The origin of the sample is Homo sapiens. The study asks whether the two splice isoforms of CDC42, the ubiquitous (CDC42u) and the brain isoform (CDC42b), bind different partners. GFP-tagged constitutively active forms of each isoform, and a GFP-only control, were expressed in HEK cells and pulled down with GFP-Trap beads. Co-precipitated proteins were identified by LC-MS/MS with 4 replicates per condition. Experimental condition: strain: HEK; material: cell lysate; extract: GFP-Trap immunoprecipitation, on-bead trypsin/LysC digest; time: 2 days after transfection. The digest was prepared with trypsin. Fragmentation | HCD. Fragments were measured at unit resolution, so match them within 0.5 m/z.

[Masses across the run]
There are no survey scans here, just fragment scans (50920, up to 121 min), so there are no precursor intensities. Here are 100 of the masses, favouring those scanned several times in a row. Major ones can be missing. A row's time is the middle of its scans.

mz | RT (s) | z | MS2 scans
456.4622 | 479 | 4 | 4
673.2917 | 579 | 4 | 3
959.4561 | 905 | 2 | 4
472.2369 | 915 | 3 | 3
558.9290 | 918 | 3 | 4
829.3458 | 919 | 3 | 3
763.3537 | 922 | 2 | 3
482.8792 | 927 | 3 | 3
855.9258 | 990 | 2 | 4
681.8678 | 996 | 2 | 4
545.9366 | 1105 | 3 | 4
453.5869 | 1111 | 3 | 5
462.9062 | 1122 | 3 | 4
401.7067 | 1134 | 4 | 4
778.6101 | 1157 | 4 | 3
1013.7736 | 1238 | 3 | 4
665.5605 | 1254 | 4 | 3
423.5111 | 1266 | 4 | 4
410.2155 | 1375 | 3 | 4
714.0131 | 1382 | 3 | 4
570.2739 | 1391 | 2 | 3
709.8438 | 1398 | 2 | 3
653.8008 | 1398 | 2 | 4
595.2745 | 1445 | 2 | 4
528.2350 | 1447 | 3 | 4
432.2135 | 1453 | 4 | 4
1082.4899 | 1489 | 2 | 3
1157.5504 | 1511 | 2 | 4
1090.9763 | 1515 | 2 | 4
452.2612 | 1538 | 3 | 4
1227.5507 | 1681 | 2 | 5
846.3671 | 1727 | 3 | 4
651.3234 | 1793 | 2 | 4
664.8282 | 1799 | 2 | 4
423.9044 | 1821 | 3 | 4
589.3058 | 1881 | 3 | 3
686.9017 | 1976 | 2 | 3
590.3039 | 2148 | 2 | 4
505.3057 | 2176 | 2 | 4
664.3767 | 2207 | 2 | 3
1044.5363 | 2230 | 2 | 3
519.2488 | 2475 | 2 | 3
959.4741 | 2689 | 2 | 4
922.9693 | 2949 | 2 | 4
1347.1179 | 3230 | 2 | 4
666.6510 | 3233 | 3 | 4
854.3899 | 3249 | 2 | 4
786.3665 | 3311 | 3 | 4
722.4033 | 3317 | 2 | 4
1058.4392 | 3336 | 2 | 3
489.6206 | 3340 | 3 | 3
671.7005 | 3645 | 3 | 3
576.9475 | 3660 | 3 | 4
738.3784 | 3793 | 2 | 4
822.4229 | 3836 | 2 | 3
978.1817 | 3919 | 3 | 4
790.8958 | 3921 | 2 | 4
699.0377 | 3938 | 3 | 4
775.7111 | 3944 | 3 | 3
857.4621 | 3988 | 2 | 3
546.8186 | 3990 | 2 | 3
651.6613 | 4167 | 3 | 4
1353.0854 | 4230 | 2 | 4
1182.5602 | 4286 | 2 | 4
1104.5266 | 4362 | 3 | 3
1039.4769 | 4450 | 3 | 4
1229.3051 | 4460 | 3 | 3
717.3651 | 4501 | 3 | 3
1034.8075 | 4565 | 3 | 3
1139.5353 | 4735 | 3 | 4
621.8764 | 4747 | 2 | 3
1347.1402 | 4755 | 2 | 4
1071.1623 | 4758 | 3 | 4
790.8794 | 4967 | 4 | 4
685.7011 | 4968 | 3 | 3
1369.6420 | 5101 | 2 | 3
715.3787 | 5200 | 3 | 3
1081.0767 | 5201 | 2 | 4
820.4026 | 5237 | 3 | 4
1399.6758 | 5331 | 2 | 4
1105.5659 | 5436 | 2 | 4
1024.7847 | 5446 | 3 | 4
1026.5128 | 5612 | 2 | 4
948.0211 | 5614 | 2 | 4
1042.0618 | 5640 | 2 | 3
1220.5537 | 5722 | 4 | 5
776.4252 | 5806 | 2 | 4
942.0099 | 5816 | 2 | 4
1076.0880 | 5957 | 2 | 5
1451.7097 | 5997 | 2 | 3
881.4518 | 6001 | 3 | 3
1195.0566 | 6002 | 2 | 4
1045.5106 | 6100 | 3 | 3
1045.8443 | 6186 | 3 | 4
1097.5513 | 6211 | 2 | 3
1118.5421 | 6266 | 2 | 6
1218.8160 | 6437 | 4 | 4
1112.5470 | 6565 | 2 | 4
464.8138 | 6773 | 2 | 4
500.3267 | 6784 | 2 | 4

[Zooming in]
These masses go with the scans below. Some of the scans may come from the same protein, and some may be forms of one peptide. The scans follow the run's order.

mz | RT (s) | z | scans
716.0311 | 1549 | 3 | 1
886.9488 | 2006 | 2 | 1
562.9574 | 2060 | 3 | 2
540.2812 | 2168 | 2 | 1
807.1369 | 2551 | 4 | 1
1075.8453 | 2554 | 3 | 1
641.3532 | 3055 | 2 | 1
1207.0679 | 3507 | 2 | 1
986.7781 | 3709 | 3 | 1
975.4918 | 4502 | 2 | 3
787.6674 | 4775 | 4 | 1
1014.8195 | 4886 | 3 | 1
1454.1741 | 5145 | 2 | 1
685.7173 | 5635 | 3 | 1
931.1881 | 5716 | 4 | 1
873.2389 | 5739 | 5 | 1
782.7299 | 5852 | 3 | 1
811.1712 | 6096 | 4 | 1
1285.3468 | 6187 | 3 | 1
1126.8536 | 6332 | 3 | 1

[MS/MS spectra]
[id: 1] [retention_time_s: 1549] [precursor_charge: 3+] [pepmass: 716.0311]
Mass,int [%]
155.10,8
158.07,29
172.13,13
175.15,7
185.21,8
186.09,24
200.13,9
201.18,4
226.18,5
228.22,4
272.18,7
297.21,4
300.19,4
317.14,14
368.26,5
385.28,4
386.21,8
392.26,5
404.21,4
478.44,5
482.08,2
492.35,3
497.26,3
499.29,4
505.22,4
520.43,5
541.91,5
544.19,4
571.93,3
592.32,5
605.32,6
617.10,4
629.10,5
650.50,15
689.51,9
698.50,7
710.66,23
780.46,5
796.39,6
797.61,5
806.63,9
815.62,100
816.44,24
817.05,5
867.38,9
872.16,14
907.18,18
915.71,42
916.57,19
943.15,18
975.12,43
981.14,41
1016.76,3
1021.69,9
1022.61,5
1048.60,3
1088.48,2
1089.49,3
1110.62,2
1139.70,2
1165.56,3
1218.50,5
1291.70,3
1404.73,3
Fragment assignments: y4 (392.26), y5 +K (520.43), y10 (1048.60), y12 +NE (1291.70), y13 +L (1404.73), y15++ +PQ (815.62), y16++ +L (872.16), y17++ +S (915.71), y18++ +M (981.14), y19++ +A (1016.76), b2 +NA (186.09), b3 +M (317.14), b4 +S (404.21), y15-H2O++ (806.63), b3-NH3 (300.19), b4-H2O (386.21), b5-H2O (499.29), a2 (158.07)
Top candidate: NAMSLPQLNEKEAAEKGTSK (prob. 99%)
Source protein: Cdc42 effector protein 4 (CDC42EP4, Q9H3Q1)

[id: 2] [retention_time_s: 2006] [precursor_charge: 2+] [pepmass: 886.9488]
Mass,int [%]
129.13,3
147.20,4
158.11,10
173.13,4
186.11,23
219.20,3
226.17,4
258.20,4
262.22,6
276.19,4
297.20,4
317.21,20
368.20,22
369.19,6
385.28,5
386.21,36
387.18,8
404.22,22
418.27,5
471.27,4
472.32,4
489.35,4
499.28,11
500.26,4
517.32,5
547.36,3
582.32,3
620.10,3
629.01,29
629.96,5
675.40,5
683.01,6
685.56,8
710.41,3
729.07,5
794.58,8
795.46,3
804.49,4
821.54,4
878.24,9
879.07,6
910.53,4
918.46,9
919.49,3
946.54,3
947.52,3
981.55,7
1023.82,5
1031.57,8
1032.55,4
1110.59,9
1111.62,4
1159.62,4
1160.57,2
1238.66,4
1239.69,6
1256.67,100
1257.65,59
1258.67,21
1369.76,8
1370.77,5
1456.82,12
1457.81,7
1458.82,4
Relative to scan 1, this peptide measures about 373.19 Da lighter. Recurring here: that scan's b2, b3 and b4. Shifted by that mass, divided by the ion's charge: scan 1's y5 to 147.20 (y1 here), y10 to 675.40 (y6 here), y12 to 918.46 (y8 here), y13 to 1031.57 (y9 here), y15++ to 629.01 (y11++ here).
Fragment assignments: y1 +K (147.20), y2 +E (276.19), y4 +AA (418.27), y5 +E (547.36), y6 +K (675.40), y7 +E (804.49), y8 +N (918.46), y9 +L (1031.57), y10 +Q (1159.62), y11 +P (1256.67), y11++ (629.01), y12 +L (1369.76), y12++ (685.56), y13 +S (1456.82), y13++ (729.07), y14++ +M (794.58), b2 +NA (186.11), b3 +M (317.21), b4 +S (404.22), b5 +L (517.32), y1-H2O (129.13), y2-H2O (258.20), y11-H2O (1238.66), y11-NH3 (1239.69), b4-H2O (386.21), b5-H2O (499.28), a2 (158.11), a5 (489.35), precursor-H2O++ (878.24), y8 isotope (919.49), y9 isotope (1032.55), y10 isotope (1160.57), y11 isotope (1257.65), y12 isotope (1370.77), y13 isotope (1457.81)
Top candidate: NAMSLPQLNEKEAAEK (prob. 99%)
Source protein: Cdc42 effector protein 4 (CDC42EP4, Q9H3Q1)

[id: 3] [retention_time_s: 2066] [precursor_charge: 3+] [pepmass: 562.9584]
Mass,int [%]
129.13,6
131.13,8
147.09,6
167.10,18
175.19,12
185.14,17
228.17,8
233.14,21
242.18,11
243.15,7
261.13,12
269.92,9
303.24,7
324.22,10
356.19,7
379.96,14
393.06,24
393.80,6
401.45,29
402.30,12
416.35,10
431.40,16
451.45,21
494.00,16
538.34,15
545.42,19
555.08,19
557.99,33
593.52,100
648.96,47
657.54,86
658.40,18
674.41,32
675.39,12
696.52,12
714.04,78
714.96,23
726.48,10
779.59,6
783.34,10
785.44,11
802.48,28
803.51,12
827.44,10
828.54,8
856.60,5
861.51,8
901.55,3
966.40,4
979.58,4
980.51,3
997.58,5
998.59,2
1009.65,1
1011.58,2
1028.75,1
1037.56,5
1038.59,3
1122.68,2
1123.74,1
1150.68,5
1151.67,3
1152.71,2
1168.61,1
Fragment assignments: none
Top candidate: unidentified

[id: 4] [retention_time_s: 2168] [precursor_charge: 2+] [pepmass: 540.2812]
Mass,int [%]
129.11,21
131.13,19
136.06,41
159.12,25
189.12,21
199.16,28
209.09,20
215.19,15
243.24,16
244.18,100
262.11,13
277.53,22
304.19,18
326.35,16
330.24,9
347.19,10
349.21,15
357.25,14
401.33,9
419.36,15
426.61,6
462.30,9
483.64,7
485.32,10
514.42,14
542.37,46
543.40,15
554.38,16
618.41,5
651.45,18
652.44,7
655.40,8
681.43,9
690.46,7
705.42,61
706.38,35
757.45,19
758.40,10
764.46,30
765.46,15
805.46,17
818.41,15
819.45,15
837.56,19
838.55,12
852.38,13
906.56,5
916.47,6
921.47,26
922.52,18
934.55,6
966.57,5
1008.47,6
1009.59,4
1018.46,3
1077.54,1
Fragment assignments: y2 +PK (244.18), y3 +L (357.25), y4 +Q (485.32), y5 +G (542.37), y6 +Y (705.42), y8 +CL (921.47), y9 +S (1008.47), b2 +AS (159.12), b3 +C (262.11), y1-H2O (129.11), b8-NH3 (819.45), b9-NH3 (916.47), a2 (131.13), a4 (347.19), y7 or b8-H2O (818.41), Imm-Y (136.06), y5 isotope (543.40), y6 isotope (706.38), y8 isotope (922.52), y9 isotope (1009.59)
Top candidate: ASCLYGQLPK (prob. 90%)
Source protein: Glutathione S-transferase P (GSTP1, P09211)

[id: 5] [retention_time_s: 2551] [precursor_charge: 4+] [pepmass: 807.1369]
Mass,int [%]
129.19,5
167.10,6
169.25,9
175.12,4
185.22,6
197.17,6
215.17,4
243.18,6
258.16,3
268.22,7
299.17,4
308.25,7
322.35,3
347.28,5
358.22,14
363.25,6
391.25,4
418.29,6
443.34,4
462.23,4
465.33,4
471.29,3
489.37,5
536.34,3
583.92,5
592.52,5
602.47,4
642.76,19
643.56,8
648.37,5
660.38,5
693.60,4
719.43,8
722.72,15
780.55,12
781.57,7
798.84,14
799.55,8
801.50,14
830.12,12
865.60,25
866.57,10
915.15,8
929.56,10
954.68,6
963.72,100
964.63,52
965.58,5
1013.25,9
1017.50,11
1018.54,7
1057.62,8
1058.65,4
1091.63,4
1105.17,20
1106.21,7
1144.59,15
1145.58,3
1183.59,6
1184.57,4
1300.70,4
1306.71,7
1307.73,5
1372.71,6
Fragment assignments: y6 (660.38), y16++ (780.55), y17++ +V (830.12), y18++ +A (865.60), y19++ +V (915.15), y20++ +P (963.72), y20+++ (642.76), y21++ +V (1013.25), y23++ +PS (1105.17), b4 (391.25), b5 +A (462.23), b7 +GE (648.37), b8 +A (719.43), b11 +PSN (1017.50), b14 +PSV (1300.70), y1-H2O (129.19), y4-H2O (418.29), b13-H2O (1183.59), a4 (363.25)
Top candidate: FSGVAGEAPSNPSVPVAVSSGPGRGDADSHASMK (prob. 90%)
Source protein: FH1/FH2 domain-containing protein 1 (FHOD1, Q9Y613)

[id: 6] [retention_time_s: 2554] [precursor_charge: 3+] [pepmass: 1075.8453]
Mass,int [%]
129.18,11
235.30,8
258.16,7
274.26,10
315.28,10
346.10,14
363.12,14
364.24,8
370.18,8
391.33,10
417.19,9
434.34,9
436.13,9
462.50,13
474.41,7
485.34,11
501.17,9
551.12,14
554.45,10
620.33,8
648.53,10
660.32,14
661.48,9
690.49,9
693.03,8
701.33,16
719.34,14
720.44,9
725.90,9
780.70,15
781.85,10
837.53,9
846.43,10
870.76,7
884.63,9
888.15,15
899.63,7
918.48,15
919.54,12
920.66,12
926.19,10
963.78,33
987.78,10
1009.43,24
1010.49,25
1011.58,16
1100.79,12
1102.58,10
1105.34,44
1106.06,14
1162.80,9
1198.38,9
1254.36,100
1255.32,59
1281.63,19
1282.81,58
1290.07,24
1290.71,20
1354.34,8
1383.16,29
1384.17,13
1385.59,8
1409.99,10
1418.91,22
Same neutral mass as scan 5, in a different charge state and at about the same time. Shared peaks include scan 5's b4, b8, y6, y20++ and y23++.
Fragment assignments: y4 (436.13), y6 +SH (660.32), y8 +AD (846.43), y14 (1385.59), y20++ (963.78), y23++ +PSV (1105.34), y26++ +PSN (1254.36), y27++ +A (1290.07), y28++ +E (1354.34), b2 +FS (235.30), b4 +GV (391.33), b8 (719.34), y1-H2O (129.18), b6-H2O (501.17), b8-H2O (701.33), b14-H2O (1282.81), a7 (620.33)
Top candidate: FSGVAGEAPSNPSVPVAVSSGPGRGDADSHASMK (prob. 90%)
Source protein: FH1/FH2 domain-containing protein 1 (FHOD1, Q9Y613)

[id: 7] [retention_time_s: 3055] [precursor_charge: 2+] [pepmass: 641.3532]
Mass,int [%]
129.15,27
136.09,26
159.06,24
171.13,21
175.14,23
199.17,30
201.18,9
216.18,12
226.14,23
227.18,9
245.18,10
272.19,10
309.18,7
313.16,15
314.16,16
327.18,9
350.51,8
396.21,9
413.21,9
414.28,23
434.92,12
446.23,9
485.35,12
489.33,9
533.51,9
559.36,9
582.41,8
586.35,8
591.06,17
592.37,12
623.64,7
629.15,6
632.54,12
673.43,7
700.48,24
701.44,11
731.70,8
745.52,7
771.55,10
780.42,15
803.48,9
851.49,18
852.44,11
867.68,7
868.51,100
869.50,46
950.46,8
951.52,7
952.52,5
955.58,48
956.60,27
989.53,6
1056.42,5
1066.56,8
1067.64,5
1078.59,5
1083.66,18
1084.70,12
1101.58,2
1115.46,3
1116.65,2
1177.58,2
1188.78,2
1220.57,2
Fragment assignments: y1 +R (175.14), y6 (700.48), y7 +A (771.55), y8 +P (868.51), y8++ (434.92), y9 +S (955.58), y10 +Q (1083.66), y11++ +P (591.06), b2 +TP (199.17), b3 +Q (327.18), b4 +S (414.28), b6 +PA (582.41), y5-NH3 (586.35), y8-NH3 (851.49), y10-NH3 (1066.56), y10-H2O++ (533.51), b3-H2O (309.18), b4-H2O (396.21), a2 (171.13), precursor-H2O++ (632.54), y6 isotope (701.44), y8-NH3 isotope (852.44), y8 isotope (869.50), y9 isotope (956.60), y10-NH3 isotope (1067.64), y10 isotope (1084.70)
Top candidate: TPQSPAPCVLLR (prob. 90%)
Source protein: FH1/FH2 domain-containing protein 1 (FHOD1, Q9Y613)

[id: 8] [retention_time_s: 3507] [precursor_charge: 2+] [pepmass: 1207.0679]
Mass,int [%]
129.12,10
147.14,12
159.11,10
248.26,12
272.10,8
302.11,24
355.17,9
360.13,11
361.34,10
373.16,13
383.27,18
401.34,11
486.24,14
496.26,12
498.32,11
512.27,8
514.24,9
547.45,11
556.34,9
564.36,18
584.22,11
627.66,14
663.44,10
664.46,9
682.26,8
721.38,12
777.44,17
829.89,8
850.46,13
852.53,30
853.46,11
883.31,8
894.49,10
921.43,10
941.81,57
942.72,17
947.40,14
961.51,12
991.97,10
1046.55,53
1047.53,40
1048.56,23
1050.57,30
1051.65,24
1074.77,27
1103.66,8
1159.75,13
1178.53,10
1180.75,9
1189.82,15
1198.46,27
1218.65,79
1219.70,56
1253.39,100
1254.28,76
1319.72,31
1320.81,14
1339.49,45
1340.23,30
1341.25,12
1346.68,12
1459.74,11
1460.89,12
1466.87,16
Fragment assignments: y1 +K (147.14), y2 +T (248.26), y4 +HL (498.32), y7 +PQE (852.53), y9 +PT (1050.57), y11 +PA (1218.65), y12 +T (1319.72), y13 +F (1466.87), b3 +EGD (302.11), b5 +VL (514.24), b9 (947.40), y1-H2O (129.12), y10-H2O (1103.66), b4-H2O (383.27), b5-H2O (496.26), b11-NH3 (1178.53), a2 (159.11), a4 (373.16), a5 (486.24), y7 isotope (853.46), y9 isotope (1051.65), y11 isotope (1219.70), y12 isotope (1320.81)
Top candidate: EGDVLSNCEFTPAPTPQEHLTK (prob. 90%)
Source protein: Tetratricopeptide repeat protein 27 (TTC27, Q6P3X3)

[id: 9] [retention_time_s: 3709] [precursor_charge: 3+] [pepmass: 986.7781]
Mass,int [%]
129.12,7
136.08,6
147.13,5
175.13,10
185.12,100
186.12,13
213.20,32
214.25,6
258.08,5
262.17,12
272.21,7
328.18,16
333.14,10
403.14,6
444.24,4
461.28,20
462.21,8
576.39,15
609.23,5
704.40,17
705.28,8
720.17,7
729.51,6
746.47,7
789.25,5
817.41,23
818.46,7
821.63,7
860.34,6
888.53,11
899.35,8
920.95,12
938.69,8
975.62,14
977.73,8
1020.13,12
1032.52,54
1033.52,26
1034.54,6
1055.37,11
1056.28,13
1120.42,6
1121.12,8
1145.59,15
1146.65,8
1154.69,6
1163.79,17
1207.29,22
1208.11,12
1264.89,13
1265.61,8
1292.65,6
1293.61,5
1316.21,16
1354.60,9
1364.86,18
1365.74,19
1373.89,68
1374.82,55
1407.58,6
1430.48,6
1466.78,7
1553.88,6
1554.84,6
Fragment assignments: y1 +R (175.13), y2 +S (262.17), y3 +A (333.14), y4 +Q (461.28), y5 +D (576.39), y6 +Q (704.40), y7 +L (817.41), y8 +A (888.53), y9 +S (975.62), y10 +G (1032.52), y11 +I (1145.59), y12 +F (1292.65), y14 +SS (1466.78), y15 +S (1553.88), y18++ +ANH (938.69), y19++ +Y (1020.13), y22++ +SEA (1163.79), y23++ +S (1207.29), y24++ +D (1264.89), y25++ +C (1316.21), y26++ +D (1373.89), y27++ +I (1430.48), b2 +VI (213.20), b3 +D (328.18), b7 (720.17), y4-NH3 (444.24), a2 (185.12), a4 (403.14), y20++ or a10 (1055.37), Imm-Y (136.08), y4 isotope (462.21), y6 isotope (705.28), y7 isotope (818.46), y10 isotope (1033.52), y11 isotope (1146.65), y12 isotope (1293.61), y15 isotope (1554.84)
Top candidate: VIDCDSSEAYANHSSSFIGSALQDQASR (prob. 90%)
Source protein: Fanconi anemia group A protein (FANCA, O15360)

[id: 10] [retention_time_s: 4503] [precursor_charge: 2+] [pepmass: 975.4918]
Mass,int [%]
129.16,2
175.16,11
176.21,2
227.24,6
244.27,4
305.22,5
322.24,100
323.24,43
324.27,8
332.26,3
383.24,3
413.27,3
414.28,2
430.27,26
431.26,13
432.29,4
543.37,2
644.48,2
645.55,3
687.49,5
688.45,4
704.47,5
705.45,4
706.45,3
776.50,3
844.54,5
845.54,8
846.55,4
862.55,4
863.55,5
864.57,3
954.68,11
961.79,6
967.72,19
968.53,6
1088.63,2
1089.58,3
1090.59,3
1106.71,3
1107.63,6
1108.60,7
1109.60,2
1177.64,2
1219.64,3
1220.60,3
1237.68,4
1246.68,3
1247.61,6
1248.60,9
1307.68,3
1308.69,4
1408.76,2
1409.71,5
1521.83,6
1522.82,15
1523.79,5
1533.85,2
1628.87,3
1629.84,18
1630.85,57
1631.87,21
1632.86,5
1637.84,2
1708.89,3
Fragment assignments: y1 +R (175.16), y2 +F (322.24), y6 (704.47), y8 +SA (862.55), y10 +MI (1106.71), b2 +SR (244.27), b4 +AD (430.27), b5 +L (543.37), b6 +T (644.48), b12 (1246.68), b16 (1628.87), y2-NH3 (305.22), y10-NH3 (1089.58), b2-NH3 (227.24), b4-NH3 (413.27)
Top candidate: SRADLTAEMISAPLGDFR (prob. 99%)
Source protein: Cdc42 effector protein 4 (CDC42EP4, Q9H3Q1)

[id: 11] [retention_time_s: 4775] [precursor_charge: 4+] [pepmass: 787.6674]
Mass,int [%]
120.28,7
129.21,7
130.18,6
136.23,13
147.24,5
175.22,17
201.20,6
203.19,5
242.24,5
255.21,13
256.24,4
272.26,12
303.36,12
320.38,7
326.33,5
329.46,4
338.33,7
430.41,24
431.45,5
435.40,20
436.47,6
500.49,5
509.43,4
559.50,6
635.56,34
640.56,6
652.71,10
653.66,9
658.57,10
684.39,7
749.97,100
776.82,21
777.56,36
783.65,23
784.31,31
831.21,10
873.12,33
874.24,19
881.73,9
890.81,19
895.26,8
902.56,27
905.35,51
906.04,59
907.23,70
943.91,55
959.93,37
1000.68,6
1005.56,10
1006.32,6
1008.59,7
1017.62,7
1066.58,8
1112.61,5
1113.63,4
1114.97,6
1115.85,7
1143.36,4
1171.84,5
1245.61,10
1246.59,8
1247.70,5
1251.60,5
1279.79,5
Fragment assignments: y1 +R (175.22), y2 +P (272.26), y4 +AS (430.41), y5 +E (559.50), y6 +V (658.57), y8 +LM (902.56), y15++ (873.12), y24+++ (905.35), y25+++ +D (943.91), b2 +YR (320.38), b3 +D (435.40), b21+++ (831.21), b23+++ +VE (907.23), b25+++ +AS (959.93), y2-NH3 (255.21), y11 or b21++ (1245.61), precursor-H2O++++ (783.65), Imm-F (120.28), Imm-Y (136.23), y4 isotope (431.45), b3 isotope (436.47)
Top candidate: YRDPTTVTTLRVPVFRPMDLMVEASPR (prob. 99%)
Source protein: Serine/threonine-protein phosphatase 2A 55 kDa regulatory subunit B alpha isoform (PPP2R2A, P63151)

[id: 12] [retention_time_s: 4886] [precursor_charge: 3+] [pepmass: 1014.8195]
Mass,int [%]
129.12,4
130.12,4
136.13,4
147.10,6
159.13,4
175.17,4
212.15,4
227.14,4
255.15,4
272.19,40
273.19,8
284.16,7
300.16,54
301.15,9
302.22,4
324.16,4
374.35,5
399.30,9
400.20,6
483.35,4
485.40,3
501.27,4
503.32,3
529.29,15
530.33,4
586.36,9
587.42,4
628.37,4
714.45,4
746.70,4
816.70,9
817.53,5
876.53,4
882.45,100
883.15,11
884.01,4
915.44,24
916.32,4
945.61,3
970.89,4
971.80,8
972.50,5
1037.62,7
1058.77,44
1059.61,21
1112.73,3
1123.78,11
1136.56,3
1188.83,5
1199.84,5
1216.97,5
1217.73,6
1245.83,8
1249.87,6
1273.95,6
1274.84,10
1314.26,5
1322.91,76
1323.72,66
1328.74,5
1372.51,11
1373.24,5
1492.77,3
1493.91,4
Fragment assignments: y1 +K (147.10), y4 +AGV (374.35), y5 +E (503.32), y16++ (816.70), y18++ +EE (945.61), y20++ +PE (1058.77), y22++ +ME (1188.83), y23++ +G (1216.97), y24++ +G (1245.83), y26++ +PG (1322.91), y26+++ (882.45), y27++ +V (1372.51), y27+++ (915.44), b2 +WI (300.16), b3 +V (399.30), b18++ (883.15), y1-H2O (129.12), y1-NH3 (130.12), y5-H2O (485.40), a2 (272.19), Imm-Y (136.13)
Top candidate: WIVPGGGMEPEEEPGGAAVREVYEEAGVK (prob. 90%)
Source protein: Diphosphoinositol polyphosphate phosphohydrolase 3-beta (NUDT11, Q96G61) (or a close relative)

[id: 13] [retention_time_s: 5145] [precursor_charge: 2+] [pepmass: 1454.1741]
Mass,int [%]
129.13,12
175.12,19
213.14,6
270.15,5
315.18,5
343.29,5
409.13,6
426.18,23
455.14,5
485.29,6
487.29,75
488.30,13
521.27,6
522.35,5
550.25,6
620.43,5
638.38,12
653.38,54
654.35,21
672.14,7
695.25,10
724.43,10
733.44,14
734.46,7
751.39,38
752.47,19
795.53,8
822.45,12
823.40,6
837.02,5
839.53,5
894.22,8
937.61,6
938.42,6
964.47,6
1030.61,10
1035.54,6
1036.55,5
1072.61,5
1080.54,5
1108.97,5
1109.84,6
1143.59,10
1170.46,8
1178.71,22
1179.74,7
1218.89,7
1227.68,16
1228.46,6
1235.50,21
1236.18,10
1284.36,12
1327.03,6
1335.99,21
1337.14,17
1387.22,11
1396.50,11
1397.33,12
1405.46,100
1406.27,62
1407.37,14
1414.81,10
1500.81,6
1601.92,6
Fragment assignments: y1 +R (175.12), y5 (487.29), y6 +S(ph) (654.35), y7 +P (751.39), y8 +A (822.45), y10 +AA (964.47), y11 +A (1035.54), y20++ (1030.61), y24++ (1227.68), y25++ +L (1284.36), b2 +AG (129.13), b7 (638.38), b11 (1072.61), b12 +A (1143.59), b15 +LED (1500.81), y3-H2O (315.18), y7-H3PO4 (653.38), y8-H3PO4 (724.43), y9-H3PO4 (795.53), y11-H3PO4 (937.61), y24-H3PO4++ (1178.71), y25-H3PO4++ (1235.50), b7-H2O (620.43), b8-H2O (733.44), a5 (426.18), a16 (1601.92), precursor-H3PO4++ (1405.46), y5 isotope (488.30), b8-H2O isotope (734.46), y7 isotope (752.47), y8 isotope (823.40)
Top candidate: AGPDLPSLPSHALEDEGWAAAAPS(ph)PGSAR (prob. 90%)
Source protein: Cdc42 effector protein 4 (CDC42EP4, Q9H3Q1)

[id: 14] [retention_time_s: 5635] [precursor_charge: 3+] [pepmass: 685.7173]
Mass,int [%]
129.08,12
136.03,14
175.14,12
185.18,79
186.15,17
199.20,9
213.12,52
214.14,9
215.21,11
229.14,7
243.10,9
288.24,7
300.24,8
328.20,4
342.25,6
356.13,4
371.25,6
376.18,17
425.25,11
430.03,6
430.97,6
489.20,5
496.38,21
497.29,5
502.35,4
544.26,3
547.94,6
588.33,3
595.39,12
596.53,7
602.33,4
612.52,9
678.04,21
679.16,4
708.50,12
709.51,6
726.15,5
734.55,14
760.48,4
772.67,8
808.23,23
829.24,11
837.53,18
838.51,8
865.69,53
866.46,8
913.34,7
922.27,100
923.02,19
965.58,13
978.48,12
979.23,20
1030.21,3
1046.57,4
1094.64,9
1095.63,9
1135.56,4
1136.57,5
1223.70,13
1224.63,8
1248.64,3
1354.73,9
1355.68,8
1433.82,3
Fragment assignments: y1 +R (175.14), y2 +L (288.24), y3 +H (425.25), y4 +A (496.38), y5 +V (595.39), y6 +L (708.50), y7 +E (837.53), y8 +K (965.58), y9 +E (1094.64), y9++ (547.94), y10 +E (1223.70), y10++ (612.52), y11 +M (1354.73), y11++ (678.04), y12++ +L (734.55), y13++ +F (808.23), y14++ +D (865.69), y15++ +L (922.27), y16++ +L (978.48), b5 (588.33), a2 (185.18), b2 or y3++ (213.12), y4 isotope (497.29), y6 isotope (709.51), y7 isotope (838.51), y10 isotope (1224.63), y11 isotope (1355.68)
Top candidate: VLLDFLMEEKELVAHLR (prob. 99%)
Source protein: Gamma-tubulin complex component 2 (TUBGCP2, Q9BSJ2)

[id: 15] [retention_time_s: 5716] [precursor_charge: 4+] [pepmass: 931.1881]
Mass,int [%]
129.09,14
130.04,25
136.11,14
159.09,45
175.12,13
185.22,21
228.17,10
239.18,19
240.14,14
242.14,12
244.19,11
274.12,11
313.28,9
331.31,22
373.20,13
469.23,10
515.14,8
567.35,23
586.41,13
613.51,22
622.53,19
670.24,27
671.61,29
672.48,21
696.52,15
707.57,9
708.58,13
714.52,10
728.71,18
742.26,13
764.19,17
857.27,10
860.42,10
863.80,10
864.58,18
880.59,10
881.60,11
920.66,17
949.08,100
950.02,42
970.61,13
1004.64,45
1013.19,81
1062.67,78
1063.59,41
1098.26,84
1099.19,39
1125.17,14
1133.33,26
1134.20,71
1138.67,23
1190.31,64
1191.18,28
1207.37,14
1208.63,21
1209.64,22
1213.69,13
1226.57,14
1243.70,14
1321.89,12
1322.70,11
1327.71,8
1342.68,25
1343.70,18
Fragment assignments: y1 +R (175.12), y2 +R (331.31), y7 (864.58), y15++ (920.66), y16++ +G (949.08), y17++ +Q (1013.19), y18++ +V (1062.67), y19++ +A (1098.26), y21++ +IA (1190.31), b4 (469.23), b8 (970.61), b10 +SW (1243.70), b10++ (622.53), b11 +V (1342.68), b12++ +I (728.71), b13++ +A (764.19), y2-H2O (313.28), b10-NH3 (1226.57), Imm-Y (136.11), Imm-W (159.09), b11 isotope (1343.70)
Top candidate: LSMHPLYQSWVIAAVQGNNEVSMWDMETGDRR as its M+1 isotope (prob. 35%); LSMHPLYQSWVIAAVQGNN(deam)EVSMWDMETGDRR (prob. 20%); LSMHPLYQSWVIAAVQ(deam)GNNEVSMWDMETGDRR (prob. 10%); LSMHPLYQSWVIAAVQGN(deam)NEVSMWDMETGDRR (prob. 10%)
Source protein: Phosphoinositide 3-kinase regulatory subunit 4 (PIK3R4, Q99570), if the peptide is right

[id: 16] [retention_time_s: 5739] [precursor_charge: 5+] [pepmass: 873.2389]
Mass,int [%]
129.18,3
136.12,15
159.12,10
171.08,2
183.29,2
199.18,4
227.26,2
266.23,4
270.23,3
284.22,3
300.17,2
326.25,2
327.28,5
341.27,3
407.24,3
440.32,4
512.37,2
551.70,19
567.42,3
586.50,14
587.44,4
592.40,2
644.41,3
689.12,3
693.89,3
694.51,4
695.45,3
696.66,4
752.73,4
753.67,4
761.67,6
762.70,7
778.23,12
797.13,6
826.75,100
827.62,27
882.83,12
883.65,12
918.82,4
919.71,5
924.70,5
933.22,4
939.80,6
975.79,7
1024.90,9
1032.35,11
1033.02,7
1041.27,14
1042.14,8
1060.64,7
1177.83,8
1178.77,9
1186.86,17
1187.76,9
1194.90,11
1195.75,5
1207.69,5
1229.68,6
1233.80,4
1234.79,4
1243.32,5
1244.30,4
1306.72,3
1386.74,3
Fragment assignments: y5 (586.50), y12 (1386.74), y12++ (693.89), y14++ +PA (778.23), y15++ +P (826.75), y19++ (1024.90), b2 +QH (266.23), b17++ (1041.27), b20++ +YAG (1186.86), b21++ +L (1243.32), y1-H2O (129.18), b14++ or y16++ (882.83), Imm-Y (136.12), Imm-W (159.12), y5 isotope (587.44)
Top candidate: QHEDFVWLHDTLIETTDYAGLIIPPAPTKPDFDGPREK (prob. 90%)
Source protein: Sorting nexin-5 (SNX5, Q9Y5X3)

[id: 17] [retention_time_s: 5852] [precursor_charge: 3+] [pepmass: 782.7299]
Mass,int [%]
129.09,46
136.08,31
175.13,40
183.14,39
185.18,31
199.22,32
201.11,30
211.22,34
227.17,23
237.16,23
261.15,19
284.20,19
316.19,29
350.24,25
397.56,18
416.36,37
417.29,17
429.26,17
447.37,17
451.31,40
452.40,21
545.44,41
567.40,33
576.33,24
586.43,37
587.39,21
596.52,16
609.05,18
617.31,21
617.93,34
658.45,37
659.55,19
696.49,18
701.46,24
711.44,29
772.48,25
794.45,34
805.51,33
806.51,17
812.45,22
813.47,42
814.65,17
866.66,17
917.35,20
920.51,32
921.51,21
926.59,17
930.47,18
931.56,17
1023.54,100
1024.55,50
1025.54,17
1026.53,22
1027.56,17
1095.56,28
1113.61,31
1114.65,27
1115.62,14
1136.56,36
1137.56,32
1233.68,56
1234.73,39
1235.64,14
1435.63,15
Fragment assignments: y1 +R (175.13), y3 +LQ (416.36), y4 +E (545.44), y5 +L (658.45), y6 +F (805.51), y7 +D (920.51), y8 +C (1023.54), y9 +I (1136.56), y10 +P (1233.68), y10++ (617.31), y12 +DS (1435.63), b2 +VH (237.16), b3 +L (350.24), b4 +T (451.31), b6 +PY (711.44), b7 +T (812.45), b9 +VD (1026.53), b10 +S (1113.61), b7-H2O (794.45), b10-H2O (1095.56), Imm-Y (136.08), y5 isotope (659.55), y6 isotope (806.51), y7 isotope (921.51), y8 isotope (1024.55), b9 isotope (1027.56), b10 isotope (1114.65), y9 isotope (1137.56), y10 isotope (1234.73)
Top candidate: VHLTPYTVDSPICDFLELQR (prob. 90%)
Source protein: Cell cycle and apoptosis regulator protein 2 (CCAR2, Q8N163)

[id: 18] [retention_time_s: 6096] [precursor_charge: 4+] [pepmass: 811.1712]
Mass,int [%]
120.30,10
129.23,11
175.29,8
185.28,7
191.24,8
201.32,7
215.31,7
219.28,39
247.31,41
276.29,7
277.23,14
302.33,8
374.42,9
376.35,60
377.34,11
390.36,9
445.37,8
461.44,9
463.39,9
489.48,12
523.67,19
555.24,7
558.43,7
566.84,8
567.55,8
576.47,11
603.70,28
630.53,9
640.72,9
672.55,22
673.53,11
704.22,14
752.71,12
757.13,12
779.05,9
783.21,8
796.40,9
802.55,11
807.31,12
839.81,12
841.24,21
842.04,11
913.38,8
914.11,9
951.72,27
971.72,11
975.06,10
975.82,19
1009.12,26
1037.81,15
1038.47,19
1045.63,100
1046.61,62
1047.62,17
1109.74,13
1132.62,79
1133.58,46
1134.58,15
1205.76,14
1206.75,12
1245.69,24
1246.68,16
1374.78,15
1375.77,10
Fragment assignments: y1 +R (175.29), y3++ +LL (201.32), y5 +TQ (630.53), y8 +DLI (971.72), y9++ +H (555.24), y10 +P (1205.76), y16+++ (640.72), y21+++ (841.24), y23+++ +TD (913.38), y25+++ +AN (975.06), y27+++ +ST (1037.81), b2 +MS (219.28), b7-NH3 (704.22), y14++ or b15++ (839.81), Imm-F (120.30), y10 isotope (1206.75)
Top candidate: MSTANTDPFKDDLKIDLMPHDLITQLLR (prob. 99%)
Source protein: Gamma-tubulin complex component 2 (TUBGCP2, Q9BSJ2)

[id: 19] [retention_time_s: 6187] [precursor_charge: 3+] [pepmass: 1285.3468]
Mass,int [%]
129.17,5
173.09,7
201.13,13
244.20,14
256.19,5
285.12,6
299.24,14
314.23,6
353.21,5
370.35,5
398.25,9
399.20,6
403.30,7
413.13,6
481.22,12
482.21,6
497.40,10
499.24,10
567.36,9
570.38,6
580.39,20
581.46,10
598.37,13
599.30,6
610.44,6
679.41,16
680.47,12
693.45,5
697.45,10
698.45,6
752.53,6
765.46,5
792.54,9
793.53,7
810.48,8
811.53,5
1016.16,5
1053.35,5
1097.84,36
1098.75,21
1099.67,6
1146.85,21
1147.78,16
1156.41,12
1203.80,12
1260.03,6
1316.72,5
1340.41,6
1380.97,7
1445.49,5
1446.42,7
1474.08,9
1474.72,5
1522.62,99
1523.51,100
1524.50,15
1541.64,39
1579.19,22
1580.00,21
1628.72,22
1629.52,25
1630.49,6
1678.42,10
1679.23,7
Fragment assignments: y22++ (1146.85), y23++ +L (1203.80), y24++ +L (1260.03), y25++ +L (1316.72), y28++ +GEE (1474.08), y29++ +P (1522.62), y30++ +L (1579.19), y30+++ (1053.35), y31++ +V (1628.72), y32++ +V (1678.42), b2 +TV (201.13), b3 +L (314.23), b5 +GQ (499.24), b6 +V (598.37), b7 +V (697.45), b8 +L (810.48), y7-H2O (752.53), b4-H2O (353.21), b5-H2O (481.22), b6-H2O (580.39), b7-H2O (679.41), b8-H2O (792.54), a2 (173.09), a6 (570.38), b6-H2O isotope (581.46), b6 isotope (599.30), b7 isotope (698.45), b8 isotope (811.53)
Top candidate: TVLGQVVLPGEELLLPEQ(deam)EDAEGPGGAVERPLSLNAR (prob. 60%); TVLGQVVLPGEELLLPEQEDAEGPGGAVERPLSLN(deam)AR (prob. 10%)
Localization is not certain.
Source protein: Exosome complex component RRP40 (EXOSC3, Q9NQT5), if the peptide is right

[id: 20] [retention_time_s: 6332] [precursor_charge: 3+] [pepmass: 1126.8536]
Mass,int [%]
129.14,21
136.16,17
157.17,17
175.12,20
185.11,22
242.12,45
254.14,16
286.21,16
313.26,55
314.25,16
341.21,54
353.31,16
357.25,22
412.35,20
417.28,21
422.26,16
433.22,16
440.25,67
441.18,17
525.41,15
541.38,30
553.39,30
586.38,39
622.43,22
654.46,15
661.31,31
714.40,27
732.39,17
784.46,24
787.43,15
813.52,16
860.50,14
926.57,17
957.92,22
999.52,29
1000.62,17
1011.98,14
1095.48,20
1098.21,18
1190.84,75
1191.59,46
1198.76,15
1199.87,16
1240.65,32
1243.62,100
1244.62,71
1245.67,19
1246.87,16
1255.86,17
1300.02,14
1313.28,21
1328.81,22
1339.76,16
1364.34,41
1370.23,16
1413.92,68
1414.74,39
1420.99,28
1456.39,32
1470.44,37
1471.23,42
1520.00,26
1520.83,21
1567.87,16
Fragment assignments: y1 +R (175.12), y3 +LE (417.28), y5 +ED (661.31), y6 +A (732.39), y10 (1243.62), y14++ (860.50), y20++ (1190.84), y23++ +DDE (1370.23), y24++ +S (1413.92), y25++ +I (1470.44), y26++ +V (1520.00), y29+++ +PGV (1098.21), b2 +SP (185.11), b3 +G (242.12), b4 +V (341.21), b5 +V (440.25), b6 +I (553.39), b10 (999.52), b19++ (1011.98), y2-H2O (286.21), y6-H2O (714.40), b5-H2O (422.26), a4 (313.26), y1-H2O or a2 (157.17), b7-H2O or y10++ (622.43), Imm-Y (136.16), b5 isotope (441.18), b10 isotope (1000.62), y10 isotope (1244.62)
Top candidate: SPGVVISDDEPGYDLDLFCIPNHYAEDLER (prob. 90%)
Source protein: Hypoxanthine-guanine phosphoribosyltransferase (HPRT1, P00492)

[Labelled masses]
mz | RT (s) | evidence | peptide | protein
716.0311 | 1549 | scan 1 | NAMSLPQLNEKEAAEKGTSK | CDC42EP4
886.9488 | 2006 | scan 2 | NAMSLPQLNEKEAAEK | CDC42EP4
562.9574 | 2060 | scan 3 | unknown | -
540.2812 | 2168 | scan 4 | ASCLYGQLPK | GSTP1
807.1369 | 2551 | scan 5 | FSGVAGEAPSNPSVPVAVSSGPGRGDADSHASMK | FHOD1
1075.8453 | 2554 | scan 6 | FSGVAGEAPSNPSVPVAVSSGPGRGDADSHASMK | FHOD1
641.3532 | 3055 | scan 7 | TPQSPAPCVLLR | FHOD1
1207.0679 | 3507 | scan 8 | EGDVLSNCEFTPAPTPQEHLTK | TTC27
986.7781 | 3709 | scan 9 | VIDCDSSEAYANHSSSFIGSALQDQASR | FANCA
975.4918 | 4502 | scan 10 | SRADLTAEMISAPLGDFR | CDC42EP4
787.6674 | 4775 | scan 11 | YRDPTTVTTLRVPVFRPMDLMVEASPR | PPP2R2A
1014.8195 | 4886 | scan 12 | WIVPGGGMEPEEEPGGAAVREVYEEAGVK | NUDT11 (or a close relative)
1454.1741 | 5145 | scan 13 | AGPDLPSLPSHALEDEGWAAAAPS(ph)PGSAR | CDC42EP4
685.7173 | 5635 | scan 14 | VLLDFLMEEKELVAHLR | TUBGCP2
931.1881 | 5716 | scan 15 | LSMHPLYQSWVIAAVQGNNEVSMWDMETGDRR as its M+1 isotope (only a guess) | PIK3R4, if the peptide is right
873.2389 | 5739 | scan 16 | QHEDFVWLHDTLIETTDYAGLIIPPAPTKPDFDGPREK | SNX5
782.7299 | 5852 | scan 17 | VHLTPYTVDSPICDFLELQR | CCAR2
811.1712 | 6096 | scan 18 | MSTANTDPFKDDLKIDLMPHDLITQLLR | TUBGCP2
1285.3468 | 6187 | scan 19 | TVLGQVVLPGEELLLPEQ(deam)EDAEGPGGAVERPLSLNAR (uncertain) | EXOSC3, if the peptide is right
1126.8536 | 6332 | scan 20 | SPGVVISDDEPGYDLDLFCIPNHYAEDLER | HPRT1

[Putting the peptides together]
- Scans 1, 2, 10 and 13: 4 peptides of Cdc42 effector protein 4 (CDC42EP4, Q9H3Q1). These scans cover residues 18-35, 115-134 and 269-297 of its 356 residues.
- Scans 5, 6 and 7: 2 peptides of FH1/FH2 domain-containing protein 1 (FHOD1, Q9Y613). These scans cover residues 495-506 and 1021-1054 of its 1164 residues.
- Scans 14 and 18: 2 peptides of Gamma-tubulin complex component 2 (TUBGCP2, Q9BSJ2). These scans cover residues 498-514 and 561-588 of its 902 residues.